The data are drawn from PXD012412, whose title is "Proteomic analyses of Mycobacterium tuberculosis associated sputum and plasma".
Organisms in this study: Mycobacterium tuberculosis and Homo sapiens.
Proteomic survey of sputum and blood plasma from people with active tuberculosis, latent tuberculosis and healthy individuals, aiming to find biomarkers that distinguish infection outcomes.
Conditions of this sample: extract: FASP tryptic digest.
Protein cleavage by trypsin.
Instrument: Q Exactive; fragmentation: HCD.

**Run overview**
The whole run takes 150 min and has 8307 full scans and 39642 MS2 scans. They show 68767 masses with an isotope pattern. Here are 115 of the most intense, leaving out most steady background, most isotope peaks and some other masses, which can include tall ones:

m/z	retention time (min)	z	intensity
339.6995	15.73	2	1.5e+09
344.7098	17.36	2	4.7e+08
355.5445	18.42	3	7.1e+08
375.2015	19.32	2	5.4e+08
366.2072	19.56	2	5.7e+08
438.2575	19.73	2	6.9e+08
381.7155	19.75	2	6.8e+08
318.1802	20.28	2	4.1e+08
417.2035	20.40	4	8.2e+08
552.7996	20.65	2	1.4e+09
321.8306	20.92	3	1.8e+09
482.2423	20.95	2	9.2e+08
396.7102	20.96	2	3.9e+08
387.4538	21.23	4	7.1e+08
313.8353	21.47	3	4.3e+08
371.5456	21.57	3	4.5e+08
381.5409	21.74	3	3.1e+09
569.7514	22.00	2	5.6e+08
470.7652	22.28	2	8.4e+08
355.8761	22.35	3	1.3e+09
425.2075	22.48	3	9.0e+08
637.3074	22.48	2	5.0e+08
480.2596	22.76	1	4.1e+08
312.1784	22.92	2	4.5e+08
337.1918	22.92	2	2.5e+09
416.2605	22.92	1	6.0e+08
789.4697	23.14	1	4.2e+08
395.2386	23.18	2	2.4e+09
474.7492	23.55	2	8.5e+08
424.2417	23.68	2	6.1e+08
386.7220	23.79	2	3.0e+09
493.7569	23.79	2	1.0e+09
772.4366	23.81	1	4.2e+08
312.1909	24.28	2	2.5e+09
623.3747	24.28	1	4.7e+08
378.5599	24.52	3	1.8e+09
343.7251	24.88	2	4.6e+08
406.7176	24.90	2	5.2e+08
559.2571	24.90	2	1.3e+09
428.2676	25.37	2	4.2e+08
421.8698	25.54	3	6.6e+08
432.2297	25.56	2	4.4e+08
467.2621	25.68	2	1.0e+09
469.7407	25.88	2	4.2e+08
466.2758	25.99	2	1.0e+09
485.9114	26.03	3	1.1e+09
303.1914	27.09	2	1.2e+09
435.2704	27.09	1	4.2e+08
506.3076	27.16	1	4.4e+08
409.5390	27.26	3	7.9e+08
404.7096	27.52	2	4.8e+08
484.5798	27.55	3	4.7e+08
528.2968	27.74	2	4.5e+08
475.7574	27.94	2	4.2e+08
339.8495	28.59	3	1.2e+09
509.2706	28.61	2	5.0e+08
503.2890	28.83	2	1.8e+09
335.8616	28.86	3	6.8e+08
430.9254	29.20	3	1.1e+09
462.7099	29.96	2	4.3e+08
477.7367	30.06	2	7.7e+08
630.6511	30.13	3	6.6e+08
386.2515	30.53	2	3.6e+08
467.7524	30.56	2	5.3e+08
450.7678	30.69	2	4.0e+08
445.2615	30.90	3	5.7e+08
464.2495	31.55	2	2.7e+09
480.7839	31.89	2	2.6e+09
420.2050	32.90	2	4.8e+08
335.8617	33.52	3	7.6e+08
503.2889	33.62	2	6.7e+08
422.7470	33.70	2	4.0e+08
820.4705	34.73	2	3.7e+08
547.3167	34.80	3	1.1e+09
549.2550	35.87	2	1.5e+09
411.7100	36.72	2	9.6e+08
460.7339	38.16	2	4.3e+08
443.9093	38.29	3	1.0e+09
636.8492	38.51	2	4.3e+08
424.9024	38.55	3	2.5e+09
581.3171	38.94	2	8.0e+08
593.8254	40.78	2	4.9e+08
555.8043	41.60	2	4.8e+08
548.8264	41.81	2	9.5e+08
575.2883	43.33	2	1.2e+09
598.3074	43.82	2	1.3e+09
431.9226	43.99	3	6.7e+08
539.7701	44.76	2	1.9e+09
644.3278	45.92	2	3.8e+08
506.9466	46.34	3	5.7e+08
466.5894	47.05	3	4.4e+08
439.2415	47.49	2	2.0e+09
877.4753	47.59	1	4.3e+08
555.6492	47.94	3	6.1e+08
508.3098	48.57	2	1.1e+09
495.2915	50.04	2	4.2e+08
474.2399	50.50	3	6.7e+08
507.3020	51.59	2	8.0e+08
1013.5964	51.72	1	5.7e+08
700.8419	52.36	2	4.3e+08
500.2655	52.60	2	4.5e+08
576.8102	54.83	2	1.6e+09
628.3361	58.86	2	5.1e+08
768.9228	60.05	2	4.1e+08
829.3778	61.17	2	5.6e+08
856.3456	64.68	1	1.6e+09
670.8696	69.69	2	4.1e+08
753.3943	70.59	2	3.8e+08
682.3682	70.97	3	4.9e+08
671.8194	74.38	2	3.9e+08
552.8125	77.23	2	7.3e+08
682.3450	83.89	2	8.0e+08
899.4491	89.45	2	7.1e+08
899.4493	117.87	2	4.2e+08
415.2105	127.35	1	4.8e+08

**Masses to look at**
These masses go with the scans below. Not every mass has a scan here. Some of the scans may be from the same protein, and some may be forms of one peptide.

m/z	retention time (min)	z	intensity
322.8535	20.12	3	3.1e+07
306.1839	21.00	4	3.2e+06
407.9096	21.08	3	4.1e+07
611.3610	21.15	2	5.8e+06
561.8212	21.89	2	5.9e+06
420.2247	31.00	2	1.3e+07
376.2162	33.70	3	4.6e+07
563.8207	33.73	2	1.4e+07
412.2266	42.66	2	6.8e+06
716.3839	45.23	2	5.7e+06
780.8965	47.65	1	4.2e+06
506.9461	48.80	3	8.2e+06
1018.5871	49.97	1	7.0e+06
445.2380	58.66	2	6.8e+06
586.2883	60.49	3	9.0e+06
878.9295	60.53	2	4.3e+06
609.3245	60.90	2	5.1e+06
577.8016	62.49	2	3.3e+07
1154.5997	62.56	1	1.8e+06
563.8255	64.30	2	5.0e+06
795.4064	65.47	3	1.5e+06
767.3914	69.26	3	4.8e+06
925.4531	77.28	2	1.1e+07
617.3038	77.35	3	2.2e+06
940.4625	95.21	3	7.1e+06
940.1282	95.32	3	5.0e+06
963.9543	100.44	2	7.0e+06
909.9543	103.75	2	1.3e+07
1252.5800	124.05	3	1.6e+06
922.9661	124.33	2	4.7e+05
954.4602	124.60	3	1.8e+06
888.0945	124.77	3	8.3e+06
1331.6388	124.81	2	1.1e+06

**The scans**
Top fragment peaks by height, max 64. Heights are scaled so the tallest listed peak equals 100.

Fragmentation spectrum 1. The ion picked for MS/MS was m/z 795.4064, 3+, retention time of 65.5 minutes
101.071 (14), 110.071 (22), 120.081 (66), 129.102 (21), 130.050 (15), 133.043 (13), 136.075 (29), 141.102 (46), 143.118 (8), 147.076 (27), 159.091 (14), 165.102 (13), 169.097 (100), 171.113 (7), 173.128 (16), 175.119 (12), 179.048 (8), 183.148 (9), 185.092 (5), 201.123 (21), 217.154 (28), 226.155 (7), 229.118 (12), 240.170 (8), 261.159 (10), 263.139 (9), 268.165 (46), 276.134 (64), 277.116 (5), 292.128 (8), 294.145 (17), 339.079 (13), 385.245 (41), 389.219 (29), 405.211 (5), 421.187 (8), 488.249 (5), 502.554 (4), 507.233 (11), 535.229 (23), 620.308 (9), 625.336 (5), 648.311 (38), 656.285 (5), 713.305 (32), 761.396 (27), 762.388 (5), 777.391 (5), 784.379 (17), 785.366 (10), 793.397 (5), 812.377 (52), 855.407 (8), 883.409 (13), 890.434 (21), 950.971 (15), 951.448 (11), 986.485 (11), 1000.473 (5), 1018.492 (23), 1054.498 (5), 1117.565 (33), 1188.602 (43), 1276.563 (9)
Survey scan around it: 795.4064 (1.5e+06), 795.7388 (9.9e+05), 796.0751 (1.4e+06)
Potential peptides:
* AYYHLLEQVAPKGDEEGVPAVV (confident)
Fragment ions:
y2	217.154
y4	385.245
b4	535.229
b5	648.311
b6	761.396
b7	890.434
b8	1018.492
b9	1117.565
b10	1188.602
b14^2	793.397
b18^2	1000.473
a4	507.233
internal-VAP	268.165
internal-PKGDEE	656.285
imm. Q	101.071
imm. H	110.071
imm. Y	136.075

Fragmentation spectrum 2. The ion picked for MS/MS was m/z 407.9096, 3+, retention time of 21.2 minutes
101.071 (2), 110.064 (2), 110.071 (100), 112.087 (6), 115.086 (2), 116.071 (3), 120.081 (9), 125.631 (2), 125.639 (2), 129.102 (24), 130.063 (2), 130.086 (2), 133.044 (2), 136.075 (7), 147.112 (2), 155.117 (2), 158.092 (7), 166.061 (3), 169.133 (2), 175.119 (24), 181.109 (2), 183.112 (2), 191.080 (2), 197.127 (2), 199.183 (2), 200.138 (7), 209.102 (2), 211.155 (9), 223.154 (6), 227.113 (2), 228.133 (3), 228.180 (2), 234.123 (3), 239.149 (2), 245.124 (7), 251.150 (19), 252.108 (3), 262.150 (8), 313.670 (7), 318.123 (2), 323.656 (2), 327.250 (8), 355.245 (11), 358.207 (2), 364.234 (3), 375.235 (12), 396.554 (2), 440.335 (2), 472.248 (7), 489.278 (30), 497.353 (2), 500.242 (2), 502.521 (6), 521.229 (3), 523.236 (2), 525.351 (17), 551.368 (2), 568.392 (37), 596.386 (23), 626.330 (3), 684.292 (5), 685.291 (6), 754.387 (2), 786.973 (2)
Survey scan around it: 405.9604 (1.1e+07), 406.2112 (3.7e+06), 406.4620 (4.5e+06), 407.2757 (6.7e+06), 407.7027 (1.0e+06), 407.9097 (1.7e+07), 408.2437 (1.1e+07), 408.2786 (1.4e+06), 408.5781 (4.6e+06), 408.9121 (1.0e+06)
Potential peptides:
* RVVLGAHNLSR (confident)
Fragment ions:
y1	175.119
y2	262.150
y3	375.235
y4	489.278
y5	626.330
y5^2	313.670
y7	754.387
b3	355.245
b5	525.351
b6	596.386
y1-NH3	158.092
y2-NH3	245.124
y3-NH3	358.207
y4-NH3	472.248
b2-NH3	239.149
b2-NH3^2	120.081
a2	228.180
a3	327.250
a5	497.353
a6	568.392
internal-AH-CO	181.109
internal-NL-CO	200.138
internal-AH	209.102
internal-NL	228.133
internal-HN	252.108
imm. H	110.071
imm. R-NH3	112.087

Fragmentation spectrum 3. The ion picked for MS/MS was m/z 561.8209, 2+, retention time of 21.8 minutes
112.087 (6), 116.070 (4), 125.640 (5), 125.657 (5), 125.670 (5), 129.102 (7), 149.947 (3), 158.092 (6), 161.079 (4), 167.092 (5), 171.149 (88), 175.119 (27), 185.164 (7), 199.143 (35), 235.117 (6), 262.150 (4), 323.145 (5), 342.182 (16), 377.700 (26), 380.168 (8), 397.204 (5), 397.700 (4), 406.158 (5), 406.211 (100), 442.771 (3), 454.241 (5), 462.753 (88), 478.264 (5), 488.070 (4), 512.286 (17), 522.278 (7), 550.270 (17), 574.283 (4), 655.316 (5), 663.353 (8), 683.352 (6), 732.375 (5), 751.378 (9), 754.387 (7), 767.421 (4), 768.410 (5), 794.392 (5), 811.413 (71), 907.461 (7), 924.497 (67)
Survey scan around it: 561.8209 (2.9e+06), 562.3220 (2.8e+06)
Potential peptides:
* VVLGAH[+57.0215]NLSR (leaning)
Fragment ions:
y1	175.119
y2	262.150
y5	683.352
y5^2	342.182
y6	754.387
y6^2	377.700
y7	811.413
y7^2	406.211
y8	924.497
y8^2	462.753
y9^2	512.286
b2	199.143
y1-NH3	158.092
y7-NH3	794.392
y7-H2O^2	397.204
y7-NH3^2	397.700
y8-NH3^2	454.241
a2	171.149
internal-GAH[+57.0215]	323.145
internal-AH[+57.0215]N	380.168
imm. R-NH3	112.087

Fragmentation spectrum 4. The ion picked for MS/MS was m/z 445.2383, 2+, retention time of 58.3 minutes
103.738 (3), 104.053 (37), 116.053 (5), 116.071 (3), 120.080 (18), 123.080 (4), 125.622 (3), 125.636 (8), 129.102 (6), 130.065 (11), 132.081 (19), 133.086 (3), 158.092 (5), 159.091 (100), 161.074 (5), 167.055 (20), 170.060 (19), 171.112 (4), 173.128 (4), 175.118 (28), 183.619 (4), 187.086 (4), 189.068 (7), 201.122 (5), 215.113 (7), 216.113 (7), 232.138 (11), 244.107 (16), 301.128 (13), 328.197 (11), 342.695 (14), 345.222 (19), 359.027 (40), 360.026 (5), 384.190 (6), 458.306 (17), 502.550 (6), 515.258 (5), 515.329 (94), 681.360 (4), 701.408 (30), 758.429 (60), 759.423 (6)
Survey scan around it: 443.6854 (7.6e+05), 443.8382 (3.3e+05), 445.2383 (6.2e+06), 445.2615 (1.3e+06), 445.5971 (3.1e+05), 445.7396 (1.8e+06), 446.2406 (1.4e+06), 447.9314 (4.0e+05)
Potential peptides:
* MGWGLLGR (confident)
Fragment ions:
y1	175.118
y2	232.138
y3	345.222
y4	458.306
y5	515.329
y6	701.408
y7	758.429
b2	189.068
y1-NH3	158.092
y2-NH3	215.113
y3-NH3	328.197
y6-NH3^2	342.695
a2	161.074
internal-GL	171.112
internal-GW-CO	216.113
internal-GW	244.107
internal-GWG	301.128
imm. M	104.053
imm. W	159.091

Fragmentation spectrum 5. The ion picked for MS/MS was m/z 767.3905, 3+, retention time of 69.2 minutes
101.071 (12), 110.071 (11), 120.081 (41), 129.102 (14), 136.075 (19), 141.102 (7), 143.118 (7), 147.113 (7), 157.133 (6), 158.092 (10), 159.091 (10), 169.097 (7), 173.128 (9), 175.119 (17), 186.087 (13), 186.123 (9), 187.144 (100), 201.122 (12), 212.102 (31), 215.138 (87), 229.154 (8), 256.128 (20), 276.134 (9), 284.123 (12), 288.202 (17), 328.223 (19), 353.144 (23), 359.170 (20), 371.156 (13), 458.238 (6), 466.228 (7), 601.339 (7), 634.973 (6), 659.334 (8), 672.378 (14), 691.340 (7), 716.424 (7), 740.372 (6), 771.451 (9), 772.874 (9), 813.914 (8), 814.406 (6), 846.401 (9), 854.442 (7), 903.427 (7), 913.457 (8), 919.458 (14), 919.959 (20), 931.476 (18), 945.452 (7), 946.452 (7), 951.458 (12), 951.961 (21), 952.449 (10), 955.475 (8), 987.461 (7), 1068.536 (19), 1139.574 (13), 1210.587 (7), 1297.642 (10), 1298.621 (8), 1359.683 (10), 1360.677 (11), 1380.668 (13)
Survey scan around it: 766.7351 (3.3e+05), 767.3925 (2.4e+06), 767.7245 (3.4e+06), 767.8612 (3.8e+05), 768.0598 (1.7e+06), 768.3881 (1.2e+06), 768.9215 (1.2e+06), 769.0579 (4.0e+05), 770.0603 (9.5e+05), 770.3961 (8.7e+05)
Potential peptides:
* TLIAPNFVM[+15.9949]SAAHC[+57.0215]VANVNVR (confident)
Fragment ions:
y1	175.119
y5	601.339
y6	672.378
y7	771.451
y8	931.476
y9	1068.536
y10	1139.574
y12	1297.642
y17^2	951.458
b2	215.138
b3	328.223
y1-NH3	158.092
y17-CH4SO^2	919.458
a2	187.144
internal-AP-CO	141.102
internal-AP	169.097
internal-AN	186.087
internal-PN	212.102
internal-PNF	359.170
internal-PNFV	458.238
imm. H	110.071
imm. F	120.081
y17-CH4SO^2+i	919.959
y17^2+i	951.961

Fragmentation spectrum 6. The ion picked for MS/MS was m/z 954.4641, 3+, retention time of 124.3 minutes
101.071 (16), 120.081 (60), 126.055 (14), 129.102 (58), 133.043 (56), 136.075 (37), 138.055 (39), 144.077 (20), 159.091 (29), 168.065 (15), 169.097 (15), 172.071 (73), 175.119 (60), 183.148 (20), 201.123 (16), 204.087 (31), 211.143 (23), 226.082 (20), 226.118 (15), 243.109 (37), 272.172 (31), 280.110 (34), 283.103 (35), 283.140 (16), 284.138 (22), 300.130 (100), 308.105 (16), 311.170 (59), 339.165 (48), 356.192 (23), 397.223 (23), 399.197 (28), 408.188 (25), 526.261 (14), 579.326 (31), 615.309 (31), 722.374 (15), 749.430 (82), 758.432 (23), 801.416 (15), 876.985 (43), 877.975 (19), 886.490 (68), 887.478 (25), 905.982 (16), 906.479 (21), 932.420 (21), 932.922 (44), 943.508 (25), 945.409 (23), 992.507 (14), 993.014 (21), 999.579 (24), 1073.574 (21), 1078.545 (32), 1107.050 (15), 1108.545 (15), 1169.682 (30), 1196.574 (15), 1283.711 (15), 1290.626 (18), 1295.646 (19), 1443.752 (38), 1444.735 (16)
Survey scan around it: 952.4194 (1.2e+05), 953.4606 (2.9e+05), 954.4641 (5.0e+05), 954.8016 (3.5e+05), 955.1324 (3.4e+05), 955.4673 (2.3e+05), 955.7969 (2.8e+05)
Potential peptides:
* [+43.0058]-QAGVC[+57.0215]FGDSGSPLVC[+57.0215]NGLIHGIASFVR (fairly confident)
Fragment ions:
y1	175.119
y5	579.326
y7	749.430
y8	886.490
y9	999.579
y11	1169.682
y12	1283.711
y13	1443.752
y13^2	722.374
y16^2	876.985
y21^2	1078.545
b1	172.071
b2	243.109
b3	300.130
b4	399.197
b2-NH3	226.082
b3-NH3	283.103
a1	144.077
internal-PL-CO	183.148
internal-PL	211.143
internal-C[+57.0215]F-CO	280.110
internal-C[+57.0215]F	308.105
imm. Q	101.071
imm. F	120.081
imm. C(cam)	133.043

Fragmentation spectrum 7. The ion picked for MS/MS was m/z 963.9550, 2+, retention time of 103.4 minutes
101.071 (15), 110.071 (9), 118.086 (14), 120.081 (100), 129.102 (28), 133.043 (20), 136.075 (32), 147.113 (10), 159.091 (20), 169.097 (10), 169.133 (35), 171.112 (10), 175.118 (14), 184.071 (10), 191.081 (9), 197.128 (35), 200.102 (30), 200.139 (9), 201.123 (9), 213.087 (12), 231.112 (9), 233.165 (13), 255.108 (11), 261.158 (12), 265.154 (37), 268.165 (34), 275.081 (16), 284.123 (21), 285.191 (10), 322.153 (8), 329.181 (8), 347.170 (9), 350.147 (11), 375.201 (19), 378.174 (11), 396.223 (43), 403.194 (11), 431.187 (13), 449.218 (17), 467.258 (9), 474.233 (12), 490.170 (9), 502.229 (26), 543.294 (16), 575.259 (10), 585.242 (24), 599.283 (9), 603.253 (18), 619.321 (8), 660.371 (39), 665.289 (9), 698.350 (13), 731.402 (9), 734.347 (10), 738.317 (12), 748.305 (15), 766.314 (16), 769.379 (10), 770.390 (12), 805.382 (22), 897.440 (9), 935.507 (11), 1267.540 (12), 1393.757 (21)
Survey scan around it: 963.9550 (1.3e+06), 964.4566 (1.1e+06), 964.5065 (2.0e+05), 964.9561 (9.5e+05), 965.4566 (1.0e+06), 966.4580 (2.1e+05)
Potential peptides:
* GGC[+57.0215]ASGLYPDAFAPVAQFV (fairly confident)
Fragment ions:
y1	118.086
y2	265.154
y6	660.371
y7	731.402
b3	275.081
b6	490.170
b7	603.253
b8	766.314
b13	1267.540
y3-H2O	375.201
b7-H2O	585.242
b8-H2O	748.305
a7	575.259
internal-APV	268.165
internal-PDA	284.123
internal-ASGL	329.181
internal-AQF	347.170
internal-PVAQ	396.223
internal-PDAFA	502.229
internal-PVAQF	543.294
internal-PDAFAP	599.283
imm. Q	101.071
imm. F	120.081
imm. C(cam)	133.043
imm. Y	136.075

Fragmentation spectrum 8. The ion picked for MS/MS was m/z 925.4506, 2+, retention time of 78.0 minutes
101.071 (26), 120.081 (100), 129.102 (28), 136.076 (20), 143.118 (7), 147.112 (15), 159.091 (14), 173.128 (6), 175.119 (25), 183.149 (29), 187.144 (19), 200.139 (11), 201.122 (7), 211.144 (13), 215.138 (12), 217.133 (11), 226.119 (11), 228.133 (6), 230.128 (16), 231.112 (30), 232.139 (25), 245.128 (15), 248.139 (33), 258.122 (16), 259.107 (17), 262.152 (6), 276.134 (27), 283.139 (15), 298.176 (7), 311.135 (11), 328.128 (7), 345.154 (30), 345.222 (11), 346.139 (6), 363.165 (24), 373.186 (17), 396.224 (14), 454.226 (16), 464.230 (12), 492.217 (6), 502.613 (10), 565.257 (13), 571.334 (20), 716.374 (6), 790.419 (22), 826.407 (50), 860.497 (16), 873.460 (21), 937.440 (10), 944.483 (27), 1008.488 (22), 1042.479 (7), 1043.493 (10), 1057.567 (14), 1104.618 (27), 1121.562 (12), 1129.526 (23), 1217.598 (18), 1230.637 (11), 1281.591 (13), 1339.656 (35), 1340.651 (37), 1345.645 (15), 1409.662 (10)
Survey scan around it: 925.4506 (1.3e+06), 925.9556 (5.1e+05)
Relative to scan 4, the neutral mass is about 960.42 Da heavier. Recurring here: scan 4's y1, y2 and y3.
Potential peptides:
* LGNGVQC[+57.0215]LAM[+15.9949]GW[+31.9898]GLLGR (fairly confident)
Fragment ions:
y1	175.119
y2	232.139
y3	345.222
y7	790.419
y8	937.440
y9	1008.488
y10	1121.562
y11	1281.591
y12	1409.662
y6-NH3	716.374
y10-CH4SO	1057.567
y11-CH4SO	1217.598
b10-H2O	1042.479
a2	143.118
imm. Q	101.071
imm. W	159.091

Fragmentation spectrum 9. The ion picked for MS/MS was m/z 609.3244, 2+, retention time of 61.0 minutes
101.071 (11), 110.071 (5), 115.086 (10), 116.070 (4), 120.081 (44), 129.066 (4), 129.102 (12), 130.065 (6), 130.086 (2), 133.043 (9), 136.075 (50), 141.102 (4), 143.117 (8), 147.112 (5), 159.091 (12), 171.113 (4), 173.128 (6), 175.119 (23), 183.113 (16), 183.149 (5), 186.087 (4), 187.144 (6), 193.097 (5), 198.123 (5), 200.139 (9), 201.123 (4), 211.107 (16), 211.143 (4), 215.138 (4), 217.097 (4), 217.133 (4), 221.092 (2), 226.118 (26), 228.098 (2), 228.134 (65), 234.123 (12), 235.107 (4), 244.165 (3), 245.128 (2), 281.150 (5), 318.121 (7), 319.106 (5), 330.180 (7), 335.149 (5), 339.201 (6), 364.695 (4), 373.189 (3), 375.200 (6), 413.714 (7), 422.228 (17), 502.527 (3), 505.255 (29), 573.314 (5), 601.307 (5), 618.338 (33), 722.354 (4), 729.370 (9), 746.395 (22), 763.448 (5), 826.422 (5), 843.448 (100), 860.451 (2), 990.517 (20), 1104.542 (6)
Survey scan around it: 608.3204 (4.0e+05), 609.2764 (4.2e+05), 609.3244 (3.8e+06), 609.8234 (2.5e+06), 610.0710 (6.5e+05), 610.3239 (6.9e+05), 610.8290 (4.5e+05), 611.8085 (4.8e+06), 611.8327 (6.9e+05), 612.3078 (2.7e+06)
Potential peptides:
* INFPQLGLC[+57.0215]R (confident)
Fragment ions:
y1	175.119
y2	335.149
y4	505.255
y5	618.338
y6	746.395
y7	843.448
y7^2	422.228
y8	990.517
b2	228.134
b3	375.200
y2-NH3	318.121
y5-NH3	601.307
y6-NH3	729.370
y7-NH3	826.422
y7-NH3^2	413.714
b2-NH3	211.107
a2	200.139
internal-LG-CO	143.117
internal-LG	171.113
internal-PQ-CO	198.123
internal-FP-CO	217.133
internal-PQ	226.118
internal-FP	245.128
internal-PQL	339.201
internal-FPQ	373.189
imm. Q	101.071
imm. F	120.081
imm. C(cam)	133.043

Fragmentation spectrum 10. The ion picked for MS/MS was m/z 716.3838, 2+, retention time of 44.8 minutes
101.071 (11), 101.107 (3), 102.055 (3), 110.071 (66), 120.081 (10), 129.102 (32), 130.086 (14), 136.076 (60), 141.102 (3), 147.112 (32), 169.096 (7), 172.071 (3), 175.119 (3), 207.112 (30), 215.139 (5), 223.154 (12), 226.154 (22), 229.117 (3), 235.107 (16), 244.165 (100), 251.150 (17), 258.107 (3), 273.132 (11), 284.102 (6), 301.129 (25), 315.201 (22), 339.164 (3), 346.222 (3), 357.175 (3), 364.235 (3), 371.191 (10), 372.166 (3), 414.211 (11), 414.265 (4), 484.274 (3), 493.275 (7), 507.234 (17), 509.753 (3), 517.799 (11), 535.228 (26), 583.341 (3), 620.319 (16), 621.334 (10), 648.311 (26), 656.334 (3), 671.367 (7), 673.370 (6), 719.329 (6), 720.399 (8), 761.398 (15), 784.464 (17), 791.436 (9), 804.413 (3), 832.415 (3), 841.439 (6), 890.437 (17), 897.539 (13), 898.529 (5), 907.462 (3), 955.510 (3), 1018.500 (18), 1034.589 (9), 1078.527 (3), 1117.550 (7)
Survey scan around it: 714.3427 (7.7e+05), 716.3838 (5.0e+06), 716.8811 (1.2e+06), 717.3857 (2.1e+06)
Relative to scan 1, this peptide measures about 952.44 Da lighter. Recurring here: that scan's b4, b5, b6, b7, b8 and b9.
Potential peptides:
* AYYHLLEQVAPK (confident)
Fragment ions:
y1	147.112
y2	244.165
y3	315.201
y4	414.265
y6	671.367
y7	784.464
y8	897.539
y9	1034.589
y9^2	517.799
b2	235.107
b4	535.228
b5	648.311
b6	761.398
b7	890.437
b8	1018.500
b8^2	509.753
b9	1117.550
y1-H2O	129.102
y1-NH3	130.086
y2-H2O	226.154
a2	207.112
a4	507.234
a5	620.319
internal-AP-CO	141.102
internal-AP	169.096
internal-HL-CO	223.154
internal-HL	251.150
internal-EQ	258.107
internal-YH-CO	273.132
internal-YH	301.129
internal-EQV-H2O	339.164
internal-EQV	357.175
internal-HLL	364.235
internal-LEQ	371.191
internal-YHL	414.211
internal-LLEQ	484.274
internal-HLLE	493.275
imm. Q	101.071
imm. K	101.107
imm. E	102.055
imm. H	110.071
imm. Y	136.076

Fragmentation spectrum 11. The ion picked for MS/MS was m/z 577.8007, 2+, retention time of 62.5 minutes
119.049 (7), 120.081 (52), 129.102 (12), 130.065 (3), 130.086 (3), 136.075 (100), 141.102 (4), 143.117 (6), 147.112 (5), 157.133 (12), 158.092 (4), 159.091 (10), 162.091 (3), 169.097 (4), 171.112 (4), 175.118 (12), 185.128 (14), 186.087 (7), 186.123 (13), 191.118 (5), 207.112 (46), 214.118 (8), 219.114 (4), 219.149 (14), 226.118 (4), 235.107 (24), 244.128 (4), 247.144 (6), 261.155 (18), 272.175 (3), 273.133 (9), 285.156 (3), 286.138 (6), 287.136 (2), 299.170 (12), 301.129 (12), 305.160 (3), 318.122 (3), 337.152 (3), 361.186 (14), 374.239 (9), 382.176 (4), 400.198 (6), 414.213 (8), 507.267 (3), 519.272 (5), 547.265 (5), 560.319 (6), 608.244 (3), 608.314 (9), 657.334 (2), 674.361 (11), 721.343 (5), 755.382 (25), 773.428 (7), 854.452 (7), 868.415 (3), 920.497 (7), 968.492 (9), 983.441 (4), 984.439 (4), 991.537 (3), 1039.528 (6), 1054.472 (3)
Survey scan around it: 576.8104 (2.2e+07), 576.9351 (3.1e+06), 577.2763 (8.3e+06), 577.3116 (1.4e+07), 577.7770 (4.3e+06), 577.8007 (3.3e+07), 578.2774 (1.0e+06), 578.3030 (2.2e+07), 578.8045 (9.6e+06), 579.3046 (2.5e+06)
Potential peptides:
* YAFVNWINK (confident)
Fragment ions:
y1	147.112
y2	261.155
y3	374.239
y4	560.319
y5	674.361
y6	773.428
y7	920.497
y8	991.537
b2	235.107
b3	382.176
y1-H2O	129.102
y1-NH3	130.086
y2-NH3	244.128
y5-NH3	657.334
a2	207.112
internal-VN-CO	186.123
internal-AF-CO	191.118
internal-VN	214.118
internal-AF	219.114
internal-FV-CO	219.149
internal-FV	247.144
internal-NW-CO	273.133
internal-NW	301.129
internal-FVN	361.186
internal-VNW	400.198
internal-NWI	414.213
internal-FVNW	547.265
imm. F	120.081
imm. Y	136.075
imm. W	159.091
Probable co-eluting peptide: IANVFTNAFR [z=2] - y1 175.118, b2 185.128, b3 299.170, y4 507.267, y5 608.314, y6 755.382, y7 854.452, y8 968.492, y9 1039.528

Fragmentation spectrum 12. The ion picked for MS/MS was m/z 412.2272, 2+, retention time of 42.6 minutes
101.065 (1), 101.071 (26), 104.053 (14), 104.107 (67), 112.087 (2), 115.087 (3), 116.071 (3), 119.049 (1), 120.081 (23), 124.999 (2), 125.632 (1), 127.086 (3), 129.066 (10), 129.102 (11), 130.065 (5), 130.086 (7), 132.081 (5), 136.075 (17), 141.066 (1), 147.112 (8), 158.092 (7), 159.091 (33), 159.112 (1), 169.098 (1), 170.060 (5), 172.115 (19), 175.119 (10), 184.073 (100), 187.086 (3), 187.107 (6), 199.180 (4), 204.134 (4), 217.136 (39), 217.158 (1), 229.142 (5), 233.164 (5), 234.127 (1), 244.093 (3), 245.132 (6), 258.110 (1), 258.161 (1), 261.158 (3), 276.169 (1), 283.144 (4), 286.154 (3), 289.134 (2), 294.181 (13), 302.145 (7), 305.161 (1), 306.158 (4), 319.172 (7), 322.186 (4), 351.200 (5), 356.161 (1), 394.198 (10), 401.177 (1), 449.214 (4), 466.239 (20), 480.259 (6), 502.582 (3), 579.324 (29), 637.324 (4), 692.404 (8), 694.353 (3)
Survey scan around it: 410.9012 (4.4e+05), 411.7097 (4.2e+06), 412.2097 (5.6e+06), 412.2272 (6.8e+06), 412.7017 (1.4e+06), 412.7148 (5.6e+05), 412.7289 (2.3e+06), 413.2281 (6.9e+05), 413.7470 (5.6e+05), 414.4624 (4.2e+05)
Potential peptides:
* MLLFSGR (confident)
Fragment ions:
y1	175.119
y3	319.172
y4	466.239
y5	579.324
y6	692.404
b2	245.132
y1-NH3	158.092
y3-NH3	302.145
y4-NH3	449.214
a2	217.136
imm. M	104.053
imm. R-NH3	112.087
imm. F	120.081

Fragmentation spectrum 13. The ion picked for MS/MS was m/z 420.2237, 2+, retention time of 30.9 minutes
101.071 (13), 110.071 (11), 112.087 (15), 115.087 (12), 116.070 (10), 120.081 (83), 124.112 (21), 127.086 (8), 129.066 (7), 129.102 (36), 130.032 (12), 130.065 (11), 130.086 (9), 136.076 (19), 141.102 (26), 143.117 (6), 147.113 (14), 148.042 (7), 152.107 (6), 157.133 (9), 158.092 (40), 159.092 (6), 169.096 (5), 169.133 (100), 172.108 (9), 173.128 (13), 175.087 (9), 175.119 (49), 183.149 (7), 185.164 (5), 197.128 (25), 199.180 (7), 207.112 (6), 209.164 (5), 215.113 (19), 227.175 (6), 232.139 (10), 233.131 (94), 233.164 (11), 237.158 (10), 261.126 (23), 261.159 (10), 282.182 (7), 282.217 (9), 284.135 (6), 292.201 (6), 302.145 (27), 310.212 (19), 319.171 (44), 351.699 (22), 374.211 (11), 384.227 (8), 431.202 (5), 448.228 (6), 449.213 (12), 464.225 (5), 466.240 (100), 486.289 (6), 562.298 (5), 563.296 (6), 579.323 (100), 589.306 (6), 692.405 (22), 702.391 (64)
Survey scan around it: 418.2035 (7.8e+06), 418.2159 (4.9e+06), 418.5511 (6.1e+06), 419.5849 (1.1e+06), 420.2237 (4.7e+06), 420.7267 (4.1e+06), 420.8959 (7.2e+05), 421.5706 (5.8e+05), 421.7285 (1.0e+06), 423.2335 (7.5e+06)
Compared with scan 12, the neutral mass is about 15.99 Da heavier. Shared peaks include that scan's y1, y3, y4, y5 and y6. Moved by the same mass: scan 12's b2 to 261.126.
Potential peptides:
* M[+15.9949]LLFSGR (confident)
Fragment ions:
y1	175.119
y2	232.139
y3	319.171
y4	466.240
y5	579.323
y6	692.405
b2	261.126
b3	374.211
y1-NH3	158.092
y2-NH3	215.113
y3-NH3	302.145
y4-H2O	448.228
y4-NH3	449.213
y5-NH3	562.298
b2-CH4SO	197.128
b3-CH4SO	310.212
a2	233.131
internal-LL-CO	199.180
internal-LL	227.175
internal-LF-CO	233.164
internal-LF	261.159
imm. R-NH3	112.087
imm. F	120.081

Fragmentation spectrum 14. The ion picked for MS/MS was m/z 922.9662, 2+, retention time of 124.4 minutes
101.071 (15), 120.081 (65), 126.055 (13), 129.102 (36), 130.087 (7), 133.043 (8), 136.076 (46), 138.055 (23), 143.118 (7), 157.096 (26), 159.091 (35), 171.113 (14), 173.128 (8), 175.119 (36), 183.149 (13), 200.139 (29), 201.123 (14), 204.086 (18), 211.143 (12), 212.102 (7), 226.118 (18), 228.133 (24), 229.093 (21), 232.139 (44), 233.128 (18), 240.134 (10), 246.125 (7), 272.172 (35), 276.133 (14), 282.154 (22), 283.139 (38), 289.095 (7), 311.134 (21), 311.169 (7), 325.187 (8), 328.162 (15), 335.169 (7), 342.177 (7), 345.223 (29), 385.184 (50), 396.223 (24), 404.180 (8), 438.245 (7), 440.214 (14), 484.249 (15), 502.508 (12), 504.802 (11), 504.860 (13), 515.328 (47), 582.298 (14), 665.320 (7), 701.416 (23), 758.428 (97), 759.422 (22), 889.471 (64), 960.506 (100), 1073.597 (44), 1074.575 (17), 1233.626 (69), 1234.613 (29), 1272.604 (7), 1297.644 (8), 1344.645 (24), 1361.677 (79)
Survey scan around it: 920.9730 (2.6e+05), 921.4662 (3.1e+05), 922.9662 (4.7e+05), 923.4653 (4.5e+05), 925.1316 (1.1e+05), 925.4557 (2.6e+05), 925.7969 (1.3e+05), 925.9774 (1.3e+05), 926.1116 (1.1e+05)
Relative to scan 4, the neutral mass is about 955.46 Da heavier. Recurring here: that scan's y1, y2, y3, y5 and y7.
Potential peptides:
* [+43.0058]-LGNGVQC[+57.0215]LAMGWGLLGR (fairly confident)
Fragment ions:
y1	175.119
y2	232.139
y3	345.223
y5	515.328
y7	758.428
y8	889.471
y9	960.506
y10	1073.597
y11	1233.626
y12	1361.677
b1	157.096
b3	328.162
b4	385.184
b5	484.249
y12-NH3	1344.645
b3-NH3	311.134
a1	129.102
internal-GL-CO	143.118
internal-GL	171.113
internal-VQ-CO	200.139
internal-VQ	228.133
internal-GNG	229.093
internal-QC[+57.0215]	289.095
imm. Q	101.071
imm. C(cam)	133.043
imm. W	159.091

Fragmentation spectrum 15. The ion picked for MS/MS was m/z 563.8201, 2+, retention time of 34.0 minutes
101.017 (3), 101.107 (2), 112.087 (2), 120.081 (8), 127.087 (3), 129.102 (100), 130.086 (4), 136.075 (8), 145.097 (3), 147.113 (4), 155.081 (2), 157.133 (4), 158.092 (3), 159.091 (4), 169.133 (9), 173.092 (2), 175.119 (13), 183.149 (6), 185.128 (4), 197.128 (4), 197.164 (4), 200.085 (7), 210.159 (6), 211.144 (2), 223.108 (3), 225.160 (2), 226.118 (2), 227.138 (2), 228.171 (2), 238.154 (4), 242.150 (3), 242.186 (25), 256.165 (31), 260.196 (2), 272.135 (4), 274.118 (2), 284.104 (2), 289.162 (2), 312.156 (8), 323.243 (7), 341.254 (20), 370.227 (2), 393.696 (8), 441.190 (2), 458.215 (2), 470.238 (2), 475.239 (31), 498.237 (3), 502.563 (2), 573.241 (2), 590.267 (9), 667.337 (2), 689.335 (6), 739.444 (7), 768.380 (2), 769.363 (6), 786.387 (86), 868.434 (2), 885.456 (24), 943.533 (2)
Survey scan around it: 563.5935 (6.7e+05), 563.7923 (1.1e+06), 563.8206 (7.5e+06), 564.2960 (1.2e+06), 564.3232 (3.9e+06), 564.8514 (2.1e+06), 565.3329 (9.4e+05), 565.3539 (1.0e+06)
Potential peptides:
* IKVPVDWNR (confident)
Fragment ions:
y1	175.119
y2	289.162
y3	475.239
y4	590.267
y5	689.335
y6	786.387
y6^2	393.696
y7	885.456
b2	242.186
b3	341.254
y1-NH3	158.092
y2-NH3	272.135
y3-NH3	458.215
y4-NH3	573.241
y6-H2O	768.380
y6-NH3	769.363
y7-NH3	868.434
b2-NH3	225.160
b3-H2O	323.243
b4-NH3^2	211.144
internal-VP-CO	169.133
internal-VP	197.128
internal-KV	228.171
internal-PVD	312.156
internal-PVDW	498.237
imm. K	101.107
imm. R-NH3	112.087
imm. W	159.091

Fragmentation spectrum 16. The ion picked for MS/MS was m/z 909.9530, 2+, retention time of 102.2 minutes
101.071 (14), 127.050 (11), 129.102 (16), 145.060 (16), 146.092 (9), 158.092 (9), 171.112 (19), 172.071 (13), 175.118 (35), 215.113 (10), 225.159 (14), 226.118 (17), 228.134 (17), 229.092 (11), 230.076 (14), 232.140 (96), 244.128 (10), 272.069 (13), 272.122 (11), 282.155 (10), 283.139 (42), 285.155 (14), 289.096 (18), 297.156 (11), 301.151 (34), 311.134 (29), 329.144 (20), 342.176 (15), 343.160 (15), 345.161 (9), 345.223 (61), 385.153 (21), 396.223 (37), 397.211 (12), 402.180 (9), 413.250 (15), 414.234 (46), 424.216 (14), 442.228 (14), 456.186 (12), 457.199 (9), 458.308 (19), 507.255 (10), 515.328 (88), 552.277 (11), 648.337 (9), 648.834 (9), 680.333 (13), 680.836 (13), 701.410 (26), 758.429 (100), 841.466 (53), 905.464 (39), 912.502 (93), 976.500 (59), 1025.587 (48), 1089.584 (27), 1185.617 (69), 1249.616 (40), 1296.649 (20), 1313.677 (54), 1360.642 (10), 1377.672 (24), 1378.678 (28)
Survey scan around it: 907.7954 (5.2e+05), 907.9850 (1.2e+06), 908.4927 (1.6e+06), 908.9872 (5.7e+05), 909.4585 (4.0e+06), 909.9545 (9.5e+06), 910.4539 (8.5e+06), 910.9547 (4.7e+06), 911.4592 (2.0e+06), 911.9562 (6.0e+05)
Against scan 8, the neutral mass is about 31.00 Da lighter. Shared peaks include scan 8's y1, y2 and y3.
Potential peptides:
* LGN[+0.9840]GVQC[+57.0215]LAM[+15.9949]GWGLLGR (fairly confident)
Fragment ions:
y1	175.118
y2	232.140
y3	345.223
y4	458.308
y5	515.328
y6	701.410
y7	758.429
y8	905.464
y9	976.500
y10	1089.584
y11	1249.616
y12	1377.672
b2	171.112
b4	343.160
b5	442.228
y1-NH3	158.092
y2-NH3	215.113
y8-CH4SO	841.466
y9-CH4SO	912.502
y10-CH4SO	1025.587
y11-CH4SO	1185.617
y12-CH4SO	1313.677
y12-NH3	1360.642
b5-H2O	424.216
b6-H2O	552.277
a5	414.234
internal-VQ	228.134
internal-GN[+0.9840]G	230.076
internal-N[+0.9840]GV	272.122
internal-GVQ	285.155
internal-QC[+57.0215]	289.096
internal-GN[+0.9840]GV	329.144
internal-C[+57.0215]LA	345.161
internal-QC[+57.0215]L	402.180
imm. Q	101.071
y12+i	1378.678

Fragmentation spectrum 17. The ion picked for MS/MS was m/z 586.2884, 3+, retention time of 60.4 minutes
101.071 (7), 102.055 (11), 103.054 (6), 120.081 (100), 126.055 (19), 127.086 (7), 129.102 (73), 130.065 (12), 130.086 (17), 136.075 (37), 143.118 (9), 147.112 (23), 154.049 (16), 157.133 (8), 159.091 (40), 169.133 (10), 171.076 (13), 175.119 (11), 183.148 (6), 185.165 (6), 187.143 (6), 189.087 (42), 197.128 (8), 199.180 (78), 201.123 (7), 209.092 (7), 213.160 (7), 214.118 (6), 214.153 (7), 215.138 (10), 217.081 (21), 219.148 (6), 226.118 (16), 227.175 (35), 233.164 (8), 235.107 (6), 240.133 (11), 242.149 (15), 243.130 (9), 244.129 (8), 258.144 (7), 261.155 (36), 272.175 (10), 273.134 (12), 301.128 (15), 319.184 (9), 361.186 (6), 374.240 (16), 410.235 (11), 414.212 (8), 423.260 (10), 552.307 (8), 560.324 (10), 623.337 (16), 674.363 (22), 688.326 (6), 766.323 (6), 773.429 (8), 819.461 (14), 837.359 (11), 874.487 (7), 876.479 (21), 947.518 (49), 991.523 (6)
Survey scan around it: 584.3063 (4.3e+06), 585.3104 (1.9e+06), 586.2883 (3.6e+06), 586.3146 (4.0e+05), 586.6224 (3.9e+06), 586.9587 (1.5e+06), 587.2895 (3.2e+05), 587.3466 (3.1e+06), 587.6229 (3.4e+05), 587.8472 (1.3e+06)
Against scan 11, the neutral mass is about 602.26 Da heavier. The peaks in common include that scan's y1, y2, y3, y4, y5, y6 and y8. Shifted by that mass: that scan's b2 to 837.359 (b7 here).
Potential peptides:
* SEEEKYAFVNWINK (confident)
Fragment ions:
y1	147.112
y2	261.155
y3	374.240
y4	560.324
y5	674.363
y6	773.429
y8	991.523
b2	217.081
b6	766.323
b7	837.359
y1-H2O	129.102
y1-NH3	130.086
y2-NH3	244.129
a2	189.087
internal-FVN	361.186
internal-NWI	414.212
imm. E	102.055
imm. F	120.081
imm. Y	136.075
imm. W	159.091

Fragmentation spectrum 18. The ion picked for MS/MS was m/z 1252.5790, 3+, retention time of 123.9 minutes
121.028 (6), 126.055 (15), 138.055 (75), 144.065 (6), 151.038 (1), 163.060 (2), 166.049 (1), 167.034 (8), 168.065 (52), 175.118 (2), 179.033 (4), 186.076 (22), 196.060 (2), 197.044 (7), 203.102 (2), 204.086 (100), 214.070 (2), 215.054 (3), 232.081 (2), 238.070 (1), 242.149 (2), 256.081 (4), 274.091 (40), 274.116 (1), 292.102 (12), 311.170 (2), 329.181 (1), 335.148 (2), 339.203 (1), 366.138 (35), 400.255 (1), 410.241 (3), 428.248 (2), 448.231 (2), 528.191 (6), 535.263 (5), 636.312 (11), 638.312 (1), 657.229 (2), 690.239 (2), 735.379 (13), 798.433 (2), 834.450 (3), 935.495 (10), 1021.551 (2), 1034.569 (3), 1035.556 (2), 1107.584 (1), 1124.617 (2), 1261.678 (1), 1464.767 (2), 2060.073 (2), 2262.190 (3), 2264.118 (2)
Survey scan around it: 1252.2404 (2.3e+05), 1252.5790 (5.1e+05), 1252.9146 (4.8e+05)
Potential peptides: not identified

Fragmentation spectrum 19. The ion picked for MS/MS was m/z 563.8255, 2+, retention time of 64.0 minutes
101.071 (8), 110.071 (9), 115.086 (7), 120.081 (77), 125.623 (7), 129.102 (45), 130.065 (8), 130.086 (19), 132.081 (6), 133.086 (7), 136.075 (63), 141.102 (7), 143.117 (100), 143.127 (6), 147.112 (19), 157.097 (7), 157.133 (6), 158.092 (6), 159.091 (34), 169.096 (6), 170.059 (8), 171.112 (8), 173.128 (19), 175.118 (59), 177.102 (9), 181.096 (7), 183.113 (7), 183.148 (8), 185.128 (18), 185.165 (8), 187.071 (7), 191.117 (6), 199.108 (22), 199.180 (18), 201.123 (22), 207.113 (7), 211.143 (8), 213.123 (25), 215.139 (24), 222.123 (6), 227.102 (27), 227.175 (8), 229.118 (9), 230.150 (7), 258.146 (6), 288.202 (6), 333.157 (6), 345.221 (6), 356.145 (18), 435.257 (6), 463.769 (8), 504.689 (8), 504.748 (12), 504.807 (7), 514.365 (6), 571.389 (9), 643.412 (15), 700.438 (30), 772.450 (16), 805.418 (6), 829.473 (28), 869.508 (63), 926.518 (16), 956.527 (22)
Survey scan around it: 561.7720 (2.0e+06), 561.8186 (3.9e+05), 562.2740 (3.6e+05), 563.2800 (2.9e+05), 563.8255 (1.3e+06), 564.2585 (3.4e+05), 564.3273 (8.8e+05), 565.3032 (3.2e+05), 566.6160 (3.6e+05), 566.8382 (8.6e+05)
Potential peptides:
* [+57.0215]-LSPEELLLR (leaning)
* LSPE[+57.0215]ELLLR (doubtful)
Fragment ions, taking the likeliest candidate:
y1	175.118
y2	288.202
y4	514.365
y5	643.412
y6	772.450
y7	869.508
y7^2	435.257
y8	956.527
b1	171.112
b2	258.146
y1-NH3	158.092
a1	143.117
a2	230.150
internal-PEE	356.145

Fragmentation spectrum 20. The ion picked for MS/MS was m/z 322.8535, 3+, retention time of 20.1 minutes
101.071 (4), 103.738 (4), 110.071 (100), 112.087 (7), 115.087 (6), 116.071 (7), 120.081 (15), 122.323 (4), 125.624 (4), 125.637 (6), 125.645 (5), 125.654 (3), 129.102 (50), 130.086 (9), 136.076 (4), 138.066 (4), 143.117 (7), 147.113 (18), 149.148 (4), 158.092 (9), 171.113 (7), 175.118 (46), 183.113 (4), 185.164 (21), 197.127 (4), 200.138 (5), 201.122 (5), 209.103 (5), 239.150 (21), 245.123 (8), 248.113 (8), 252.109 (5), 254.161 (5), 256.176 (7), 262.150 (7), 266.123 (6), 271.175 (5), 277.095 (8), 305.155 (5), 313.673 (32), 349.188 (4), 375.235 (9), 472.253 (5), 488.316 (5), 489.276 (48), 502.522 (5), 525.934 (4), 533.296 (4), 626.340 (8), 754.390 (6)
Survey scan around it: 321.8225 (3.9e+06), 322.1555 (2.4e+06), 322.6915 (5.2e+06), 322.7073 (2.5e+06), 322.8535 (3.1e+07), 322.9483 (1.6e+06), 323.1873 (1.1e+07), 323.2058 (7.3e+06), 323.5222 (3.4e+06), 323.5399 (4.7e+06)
Relative to scan 2, the neutral mass is about 255.17 Da lighter. Recurring here: that scan's y1, y2, y3, y4, y5, y5^2 and y7.
Potential peptides:
* VLGAHNLSR (confident)
Fragment ions:
y1	175.118
y2	262.150
y3	375.235
y4	489.276
y5	626.340
y5^2	313.673
y6^2	349.188
y7	754.390
y1-NH3	158.092
y2-NH3	245.123
y4-NH3	472.253
y5-NH3^2	305.155
a2	185.164
internal-LG-CO	143.117
internal-LG	171.113
internal-LS-H2O	183.113
internal-LS	201.122
internal-AH	209.103
internal-HN	252.109
internal-GAH	266.123
imm. H	110.071
imm. R-NH3	112.087

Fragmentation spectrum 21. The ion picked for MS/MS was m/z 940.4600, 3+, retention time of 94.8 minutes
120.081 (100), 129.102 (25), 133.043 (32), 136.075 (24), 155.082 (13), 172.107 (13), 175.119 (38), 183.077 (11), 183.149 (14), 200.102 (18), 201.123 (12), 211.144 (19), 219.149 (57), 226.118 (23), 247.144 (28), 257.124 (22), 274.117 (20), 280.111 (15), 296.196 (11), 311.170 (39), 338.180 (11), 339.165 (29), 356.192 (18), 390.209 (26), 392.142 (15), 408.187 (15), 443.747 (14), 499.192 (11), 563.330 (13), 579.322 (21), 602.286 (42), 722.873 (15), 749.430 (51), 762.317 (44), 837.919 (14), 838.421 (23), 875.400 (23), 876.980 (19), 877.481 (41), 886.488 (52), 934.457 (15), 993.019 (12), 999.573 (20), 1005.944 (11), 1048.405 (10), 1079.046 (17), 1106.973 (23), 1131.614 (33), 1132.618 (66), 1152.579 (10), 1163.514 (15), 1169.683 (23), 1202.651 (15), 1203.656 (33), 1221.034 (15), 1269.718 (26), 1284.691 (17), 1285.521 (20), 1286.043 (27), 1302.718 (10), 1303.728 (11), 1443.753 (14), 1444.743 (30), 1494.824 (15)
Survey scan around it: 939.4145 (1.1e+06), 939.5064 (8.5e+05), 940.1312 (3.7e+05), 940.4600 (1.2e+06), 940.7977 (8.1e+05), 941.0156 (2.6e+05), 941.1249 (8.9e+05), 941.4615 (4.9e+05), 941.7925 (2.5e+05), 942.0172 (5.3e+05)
Compared with scan 6, the neutral mass is about 42.01 Da lighter. The peaks in common include that scan's y1, y5, y7, y8, y9 and y11.
Potential peptides:
* QAGVC[+57.0215]FGDSGSPLVC[+57.0215]N[+0.9840]GLIHGIASFVR (confident)
Fragment ions:
y1	175.119
y5	579.322
y7	749.430
y8	886.488
y8^2	443.747
y9	999.573
y11	1169.683
y12	1284.691
y13	1444.743
y13^2	722.873
y16^2	877.481
y19^2	993.019
y21^2	1079.046
y22^2	1152.579
b2	200.102
b3	257.124
b4	356.192
b2-NH3	183.077
b4-H2O	338.180
b4-NH3	339.165
b5-NH3	499.192
b11-H2O	1048.405
a2	172.107
prec-H2O^3	934.457
internal-PL-CO	183.149
internal-PL	211.144
internal-FV-CO	219.149
internal-FV	247.144
imm. F	120.081
imm. C(cam)	133.043

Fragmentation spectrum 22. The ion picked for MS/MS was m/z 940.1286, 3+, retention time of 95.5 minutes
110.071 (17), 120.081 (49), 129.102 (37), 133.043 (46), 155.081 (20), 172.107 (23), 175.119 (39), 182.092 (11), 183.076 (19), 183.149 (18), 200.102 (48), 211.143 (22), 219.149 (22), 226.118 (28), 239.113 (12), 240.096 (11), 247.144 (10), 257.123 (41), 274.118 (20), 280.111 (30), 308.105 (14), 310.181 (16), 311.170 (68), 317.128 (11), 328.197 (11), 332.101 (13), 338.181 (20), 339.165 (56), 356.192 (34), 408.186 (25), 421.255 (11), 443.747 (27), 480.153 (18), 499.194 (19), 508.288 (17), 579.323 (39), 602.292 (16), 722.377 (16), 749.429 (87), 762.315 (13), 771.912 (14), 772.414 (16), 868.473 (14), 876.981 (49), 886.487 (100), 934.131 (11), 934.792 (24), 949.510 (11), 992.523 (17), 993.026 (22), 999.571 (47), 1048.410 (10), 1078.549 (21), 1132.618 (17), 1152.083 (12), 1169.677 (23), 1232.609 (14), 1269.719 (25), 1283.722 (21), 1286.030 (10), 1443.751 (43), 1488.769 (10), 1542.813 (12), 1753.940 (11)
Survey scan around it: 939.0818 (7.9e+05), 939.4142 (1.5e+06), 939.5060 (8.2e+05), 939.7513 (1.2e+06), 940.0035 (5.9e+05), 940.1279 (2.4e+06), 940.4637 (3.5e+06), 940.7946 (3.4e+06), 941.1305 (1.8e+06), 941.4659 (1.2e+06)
Compared with scan 21, the neutral mass is about 0.99 Da lighter. Recurring here: scan 21's b4, y1, y5, y7, y8, y8^2, y9 and y11. Moved by the same mass, divided by the ion's charge: scan 21's y12 to 1283.722, y13 to 1443.751, y13^2 to 722.377, y16^2 to 876.981, y19^2 to 992.523.
Potential peptides:
* QAGVC[+57.0215]FGDSGSPLVC[+57.0215]NGLIHGIASFVR (confident)
Fragment ions:
y1	175.119
y3	421.255
y4	508.288
y5	579.323
y7	749.429
y8	886.487
y8^2	443.747
y9	999.571
y11	1169.677
y12	1283.722
y13	1443.751
y13^2	722.377
y14	1542.813
y14^2	771.912
y16^2	876.981
y19^2	992.523
y21^2	1078.549
y22^2	1152.083
b2	200.102
b3	257.123
b4	356.192
y8-H2O	868.473
b2-H2O	182.092
b2-NH3	183.076
b3-H2O	239.113
b3-NH3	240.096
b4-H2O	338.181
b4-NH3	339.165
b5-NH3	499.194
b11-H2O	1048.410
a2	172.107
a4	328.197
prec-H2O^3	934.131
internal-PL-CO	183.149
internal-PL	211.143
internal-FV-CO	219.149
internal-FV	247.144
internal-C[+57.0215]F-CO	280.111
internal-C[+57.0215]F	308.105
internal-GVC[+57.0215]	317.128
internal-C[+57.0215]NG	332.101
internal-C[+57.0215]FGD	480.153
imm. H	110.071
imm. F	120.081
imm. C(cam)	133.043
y14^2+i	772.414
y19^2+i	993.026

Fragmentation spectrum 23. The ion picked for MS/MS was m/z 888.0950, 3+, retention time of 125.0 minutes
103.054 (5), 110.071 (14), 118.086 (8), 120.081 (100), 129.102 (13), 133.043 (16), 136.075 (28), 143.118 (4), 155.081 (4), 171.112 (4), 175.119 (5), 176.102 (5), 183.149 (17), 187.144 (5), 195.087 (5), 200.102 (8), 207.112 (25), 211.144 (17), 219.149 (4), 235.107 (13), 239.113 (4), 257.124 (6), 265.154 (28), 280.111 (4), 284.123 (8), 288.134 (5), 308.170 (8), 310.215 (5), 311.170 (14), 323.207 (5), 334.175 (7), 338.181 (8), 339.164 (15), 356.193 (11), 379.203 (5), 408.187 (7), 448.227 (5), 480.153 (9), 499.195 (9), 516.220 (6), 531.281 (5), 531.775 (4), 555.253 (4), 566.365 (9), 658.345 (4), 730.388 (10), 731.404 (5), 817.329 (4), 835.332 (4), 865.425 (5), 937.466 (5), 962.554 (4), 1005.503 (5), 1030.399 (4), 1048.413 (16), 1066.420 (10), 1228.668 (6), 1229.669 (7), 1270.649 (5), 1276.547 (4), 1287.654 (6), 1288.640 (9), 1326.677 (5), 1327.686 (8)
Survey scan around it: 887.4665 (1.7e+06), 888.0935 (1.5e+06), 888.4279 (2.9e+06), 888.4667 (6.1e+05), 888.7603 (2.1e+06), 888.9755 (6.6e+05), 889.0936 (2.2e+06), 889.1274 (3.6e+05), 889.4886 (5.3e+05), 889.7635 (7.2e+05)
Compared with scan 22, the neutral mass is about 156.10 Da lighter. The peaks in common include that scan's b2, b3 and b4. Moved by the same mass: scan 22's y3 to 265.154 (y2 here), y8 to 730.388 (y7 here), y13 to 1287.654 (y12 here).
Potential peptides:
* QAGVC[+57.0215]FGDSGSPLVC[+57.0215]NGLIHGIASFV (fairly confident)
Fragment ions:
y1	118.086
y2	265.154
y7	730.388
y12	1287.654
b2	200.102
b3	257.124
b4	356.193
b5	516.220
b8	835.332
b11	1066.420
b13	1276.547
y3-H2O	334.175
b3-H2O	239.113
b4-H2O	338.181
b4-NH3	339.164
b5-NH3	499.195
b8-H2O	817.329
b11-H2O	1048.413
internal-GL-CO	143.118
internal-GL	171.112
internal-PL-CO	183.149
internal-HG	195.087
internal-SF-CO	207.112
internal-PL	211.144
internal-SF	235.107
internal-IHG	308.170
internal-C[+57.0215]FGD	480.153
imm. H	110.071
imm. F	120.081
imm. C(cam)	133.043

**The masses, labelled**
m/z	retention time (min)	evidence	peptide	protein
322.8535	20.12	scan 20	VLGAHNLSR	ELANE
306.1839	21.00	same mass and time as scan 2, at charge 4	RVVLGAHNLSR	ELANE
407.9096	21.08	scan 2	RVVLGAHNLSR	ELANE
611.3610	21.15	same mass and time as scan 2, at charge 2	RVVLGAHNLSR	ELANE
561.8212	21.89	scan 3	VVLGAH[+57.0215]NLSR (uncertain)	ELANE, if the peptide is right
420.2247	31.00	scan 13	M[+15.9949]LLFSGR	MMP9
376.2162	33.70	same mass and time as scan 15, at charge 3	IKVPVDWNR	LCP1
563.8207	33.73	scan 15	IKVPVDWNR	LCP1
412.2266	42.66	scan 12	MLLFSGR	MMP9
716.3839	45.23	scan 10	AYYHLLEQVAPK	LCP1
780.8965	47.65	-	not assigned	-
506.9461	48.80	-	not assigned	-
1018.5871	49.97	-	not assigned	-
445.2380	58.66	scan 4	MGWGLLGR	ELANE
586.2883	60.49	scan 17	SEEEKYAFVNWINK	LCP1 (or a close relative)
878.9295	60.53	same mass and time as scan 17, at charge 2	SEEEKYAFVNWINK	LCP1 (or a close relative)
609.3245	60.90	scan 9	INFPQLGLC[+57.0215]R	WFDC2
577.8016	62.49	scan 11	YAFVNWINK	LCP1 (or a close relative)
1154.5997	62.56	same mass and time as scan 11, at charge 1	YAFVNWINK	LCP1 (or a close relative)
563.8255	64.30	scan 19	[+57.0215]-LSPEELLLR (uncertain)	LCP1 (or a close relative), if the peptide is right
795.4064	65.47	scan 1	AYYHLLEQVAPKGDEEGVPAVV	LCP1
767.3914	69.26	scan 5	TLIAPNFVM[+15.9949]SAAHC[+57.0215]VANVNVR	ELANE
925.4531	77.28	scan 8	LGNGVQC[+57.0215]LAM[+15.9949]GW[+31.9898]GLLGR	ELANE
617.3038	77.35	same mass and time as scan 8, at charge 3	LGNGVQC[+57.0215]LAM[+15.9949]GW[+31.9898]GLLGR	ELANE
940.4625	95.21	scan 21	QAGVC[+57.0215]FGDSGSPLVC[+57.0215]N[+0.9840]GLIHGIASFVR	ELANE
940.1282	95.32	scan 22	QAGVC[+57.0215]FGDSGSPLVC[+57.0215]NGLIHGIASFVR	ELANE
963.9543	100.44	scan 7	GGC[+57.0215]ASGLYPDAFAPVAQFV	ELANE
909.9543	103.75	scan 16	LGN[+0.9840]GVQC[+57.0215]LAM[+15.9949]GWGLLGR	ELANE
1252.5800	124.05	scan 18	not assigned	-
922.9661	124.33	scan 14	[+43.0058]-LGNGVQC[+57.0215]LAMGWGLLGR	ELANE
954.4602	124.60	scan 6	[+43.0058]-QAGVC[+57.0215]FGDSGSPLVC[+57.0215]NGLIHGIASFVR	ELANE
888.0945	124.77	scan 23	QAGVC[+57.0215]FGDSGSPLVC[+57.0215]NGLIHGIASFV	ELANE
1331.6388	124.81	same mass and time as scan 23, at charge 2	QAGVC[+57.0215]FGDSGSPLVC[+57.0215]NGLIHGIASFV	ELANE

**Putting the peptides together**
- Scans 1, 10, 11, 15 and 17: 5 peptides of Plastin-2 (LCP1, P13796). These scans cover residues 119-132, 298-319 and 433-441 of its 627 residues. 2 of the peptides could also come from a close relative. Scan 19 may belong here too.
- Scans 2, 4, 5, 6, 7, 8, 14, 16, 20, 21, 22 and 23: 8 peptides of Neutrophil elastase (ELANE, P08246). These scans cover residues 58-78, 81-91, 145-161 and 194-239 of its 267 residues. Scan 3 may belong here too.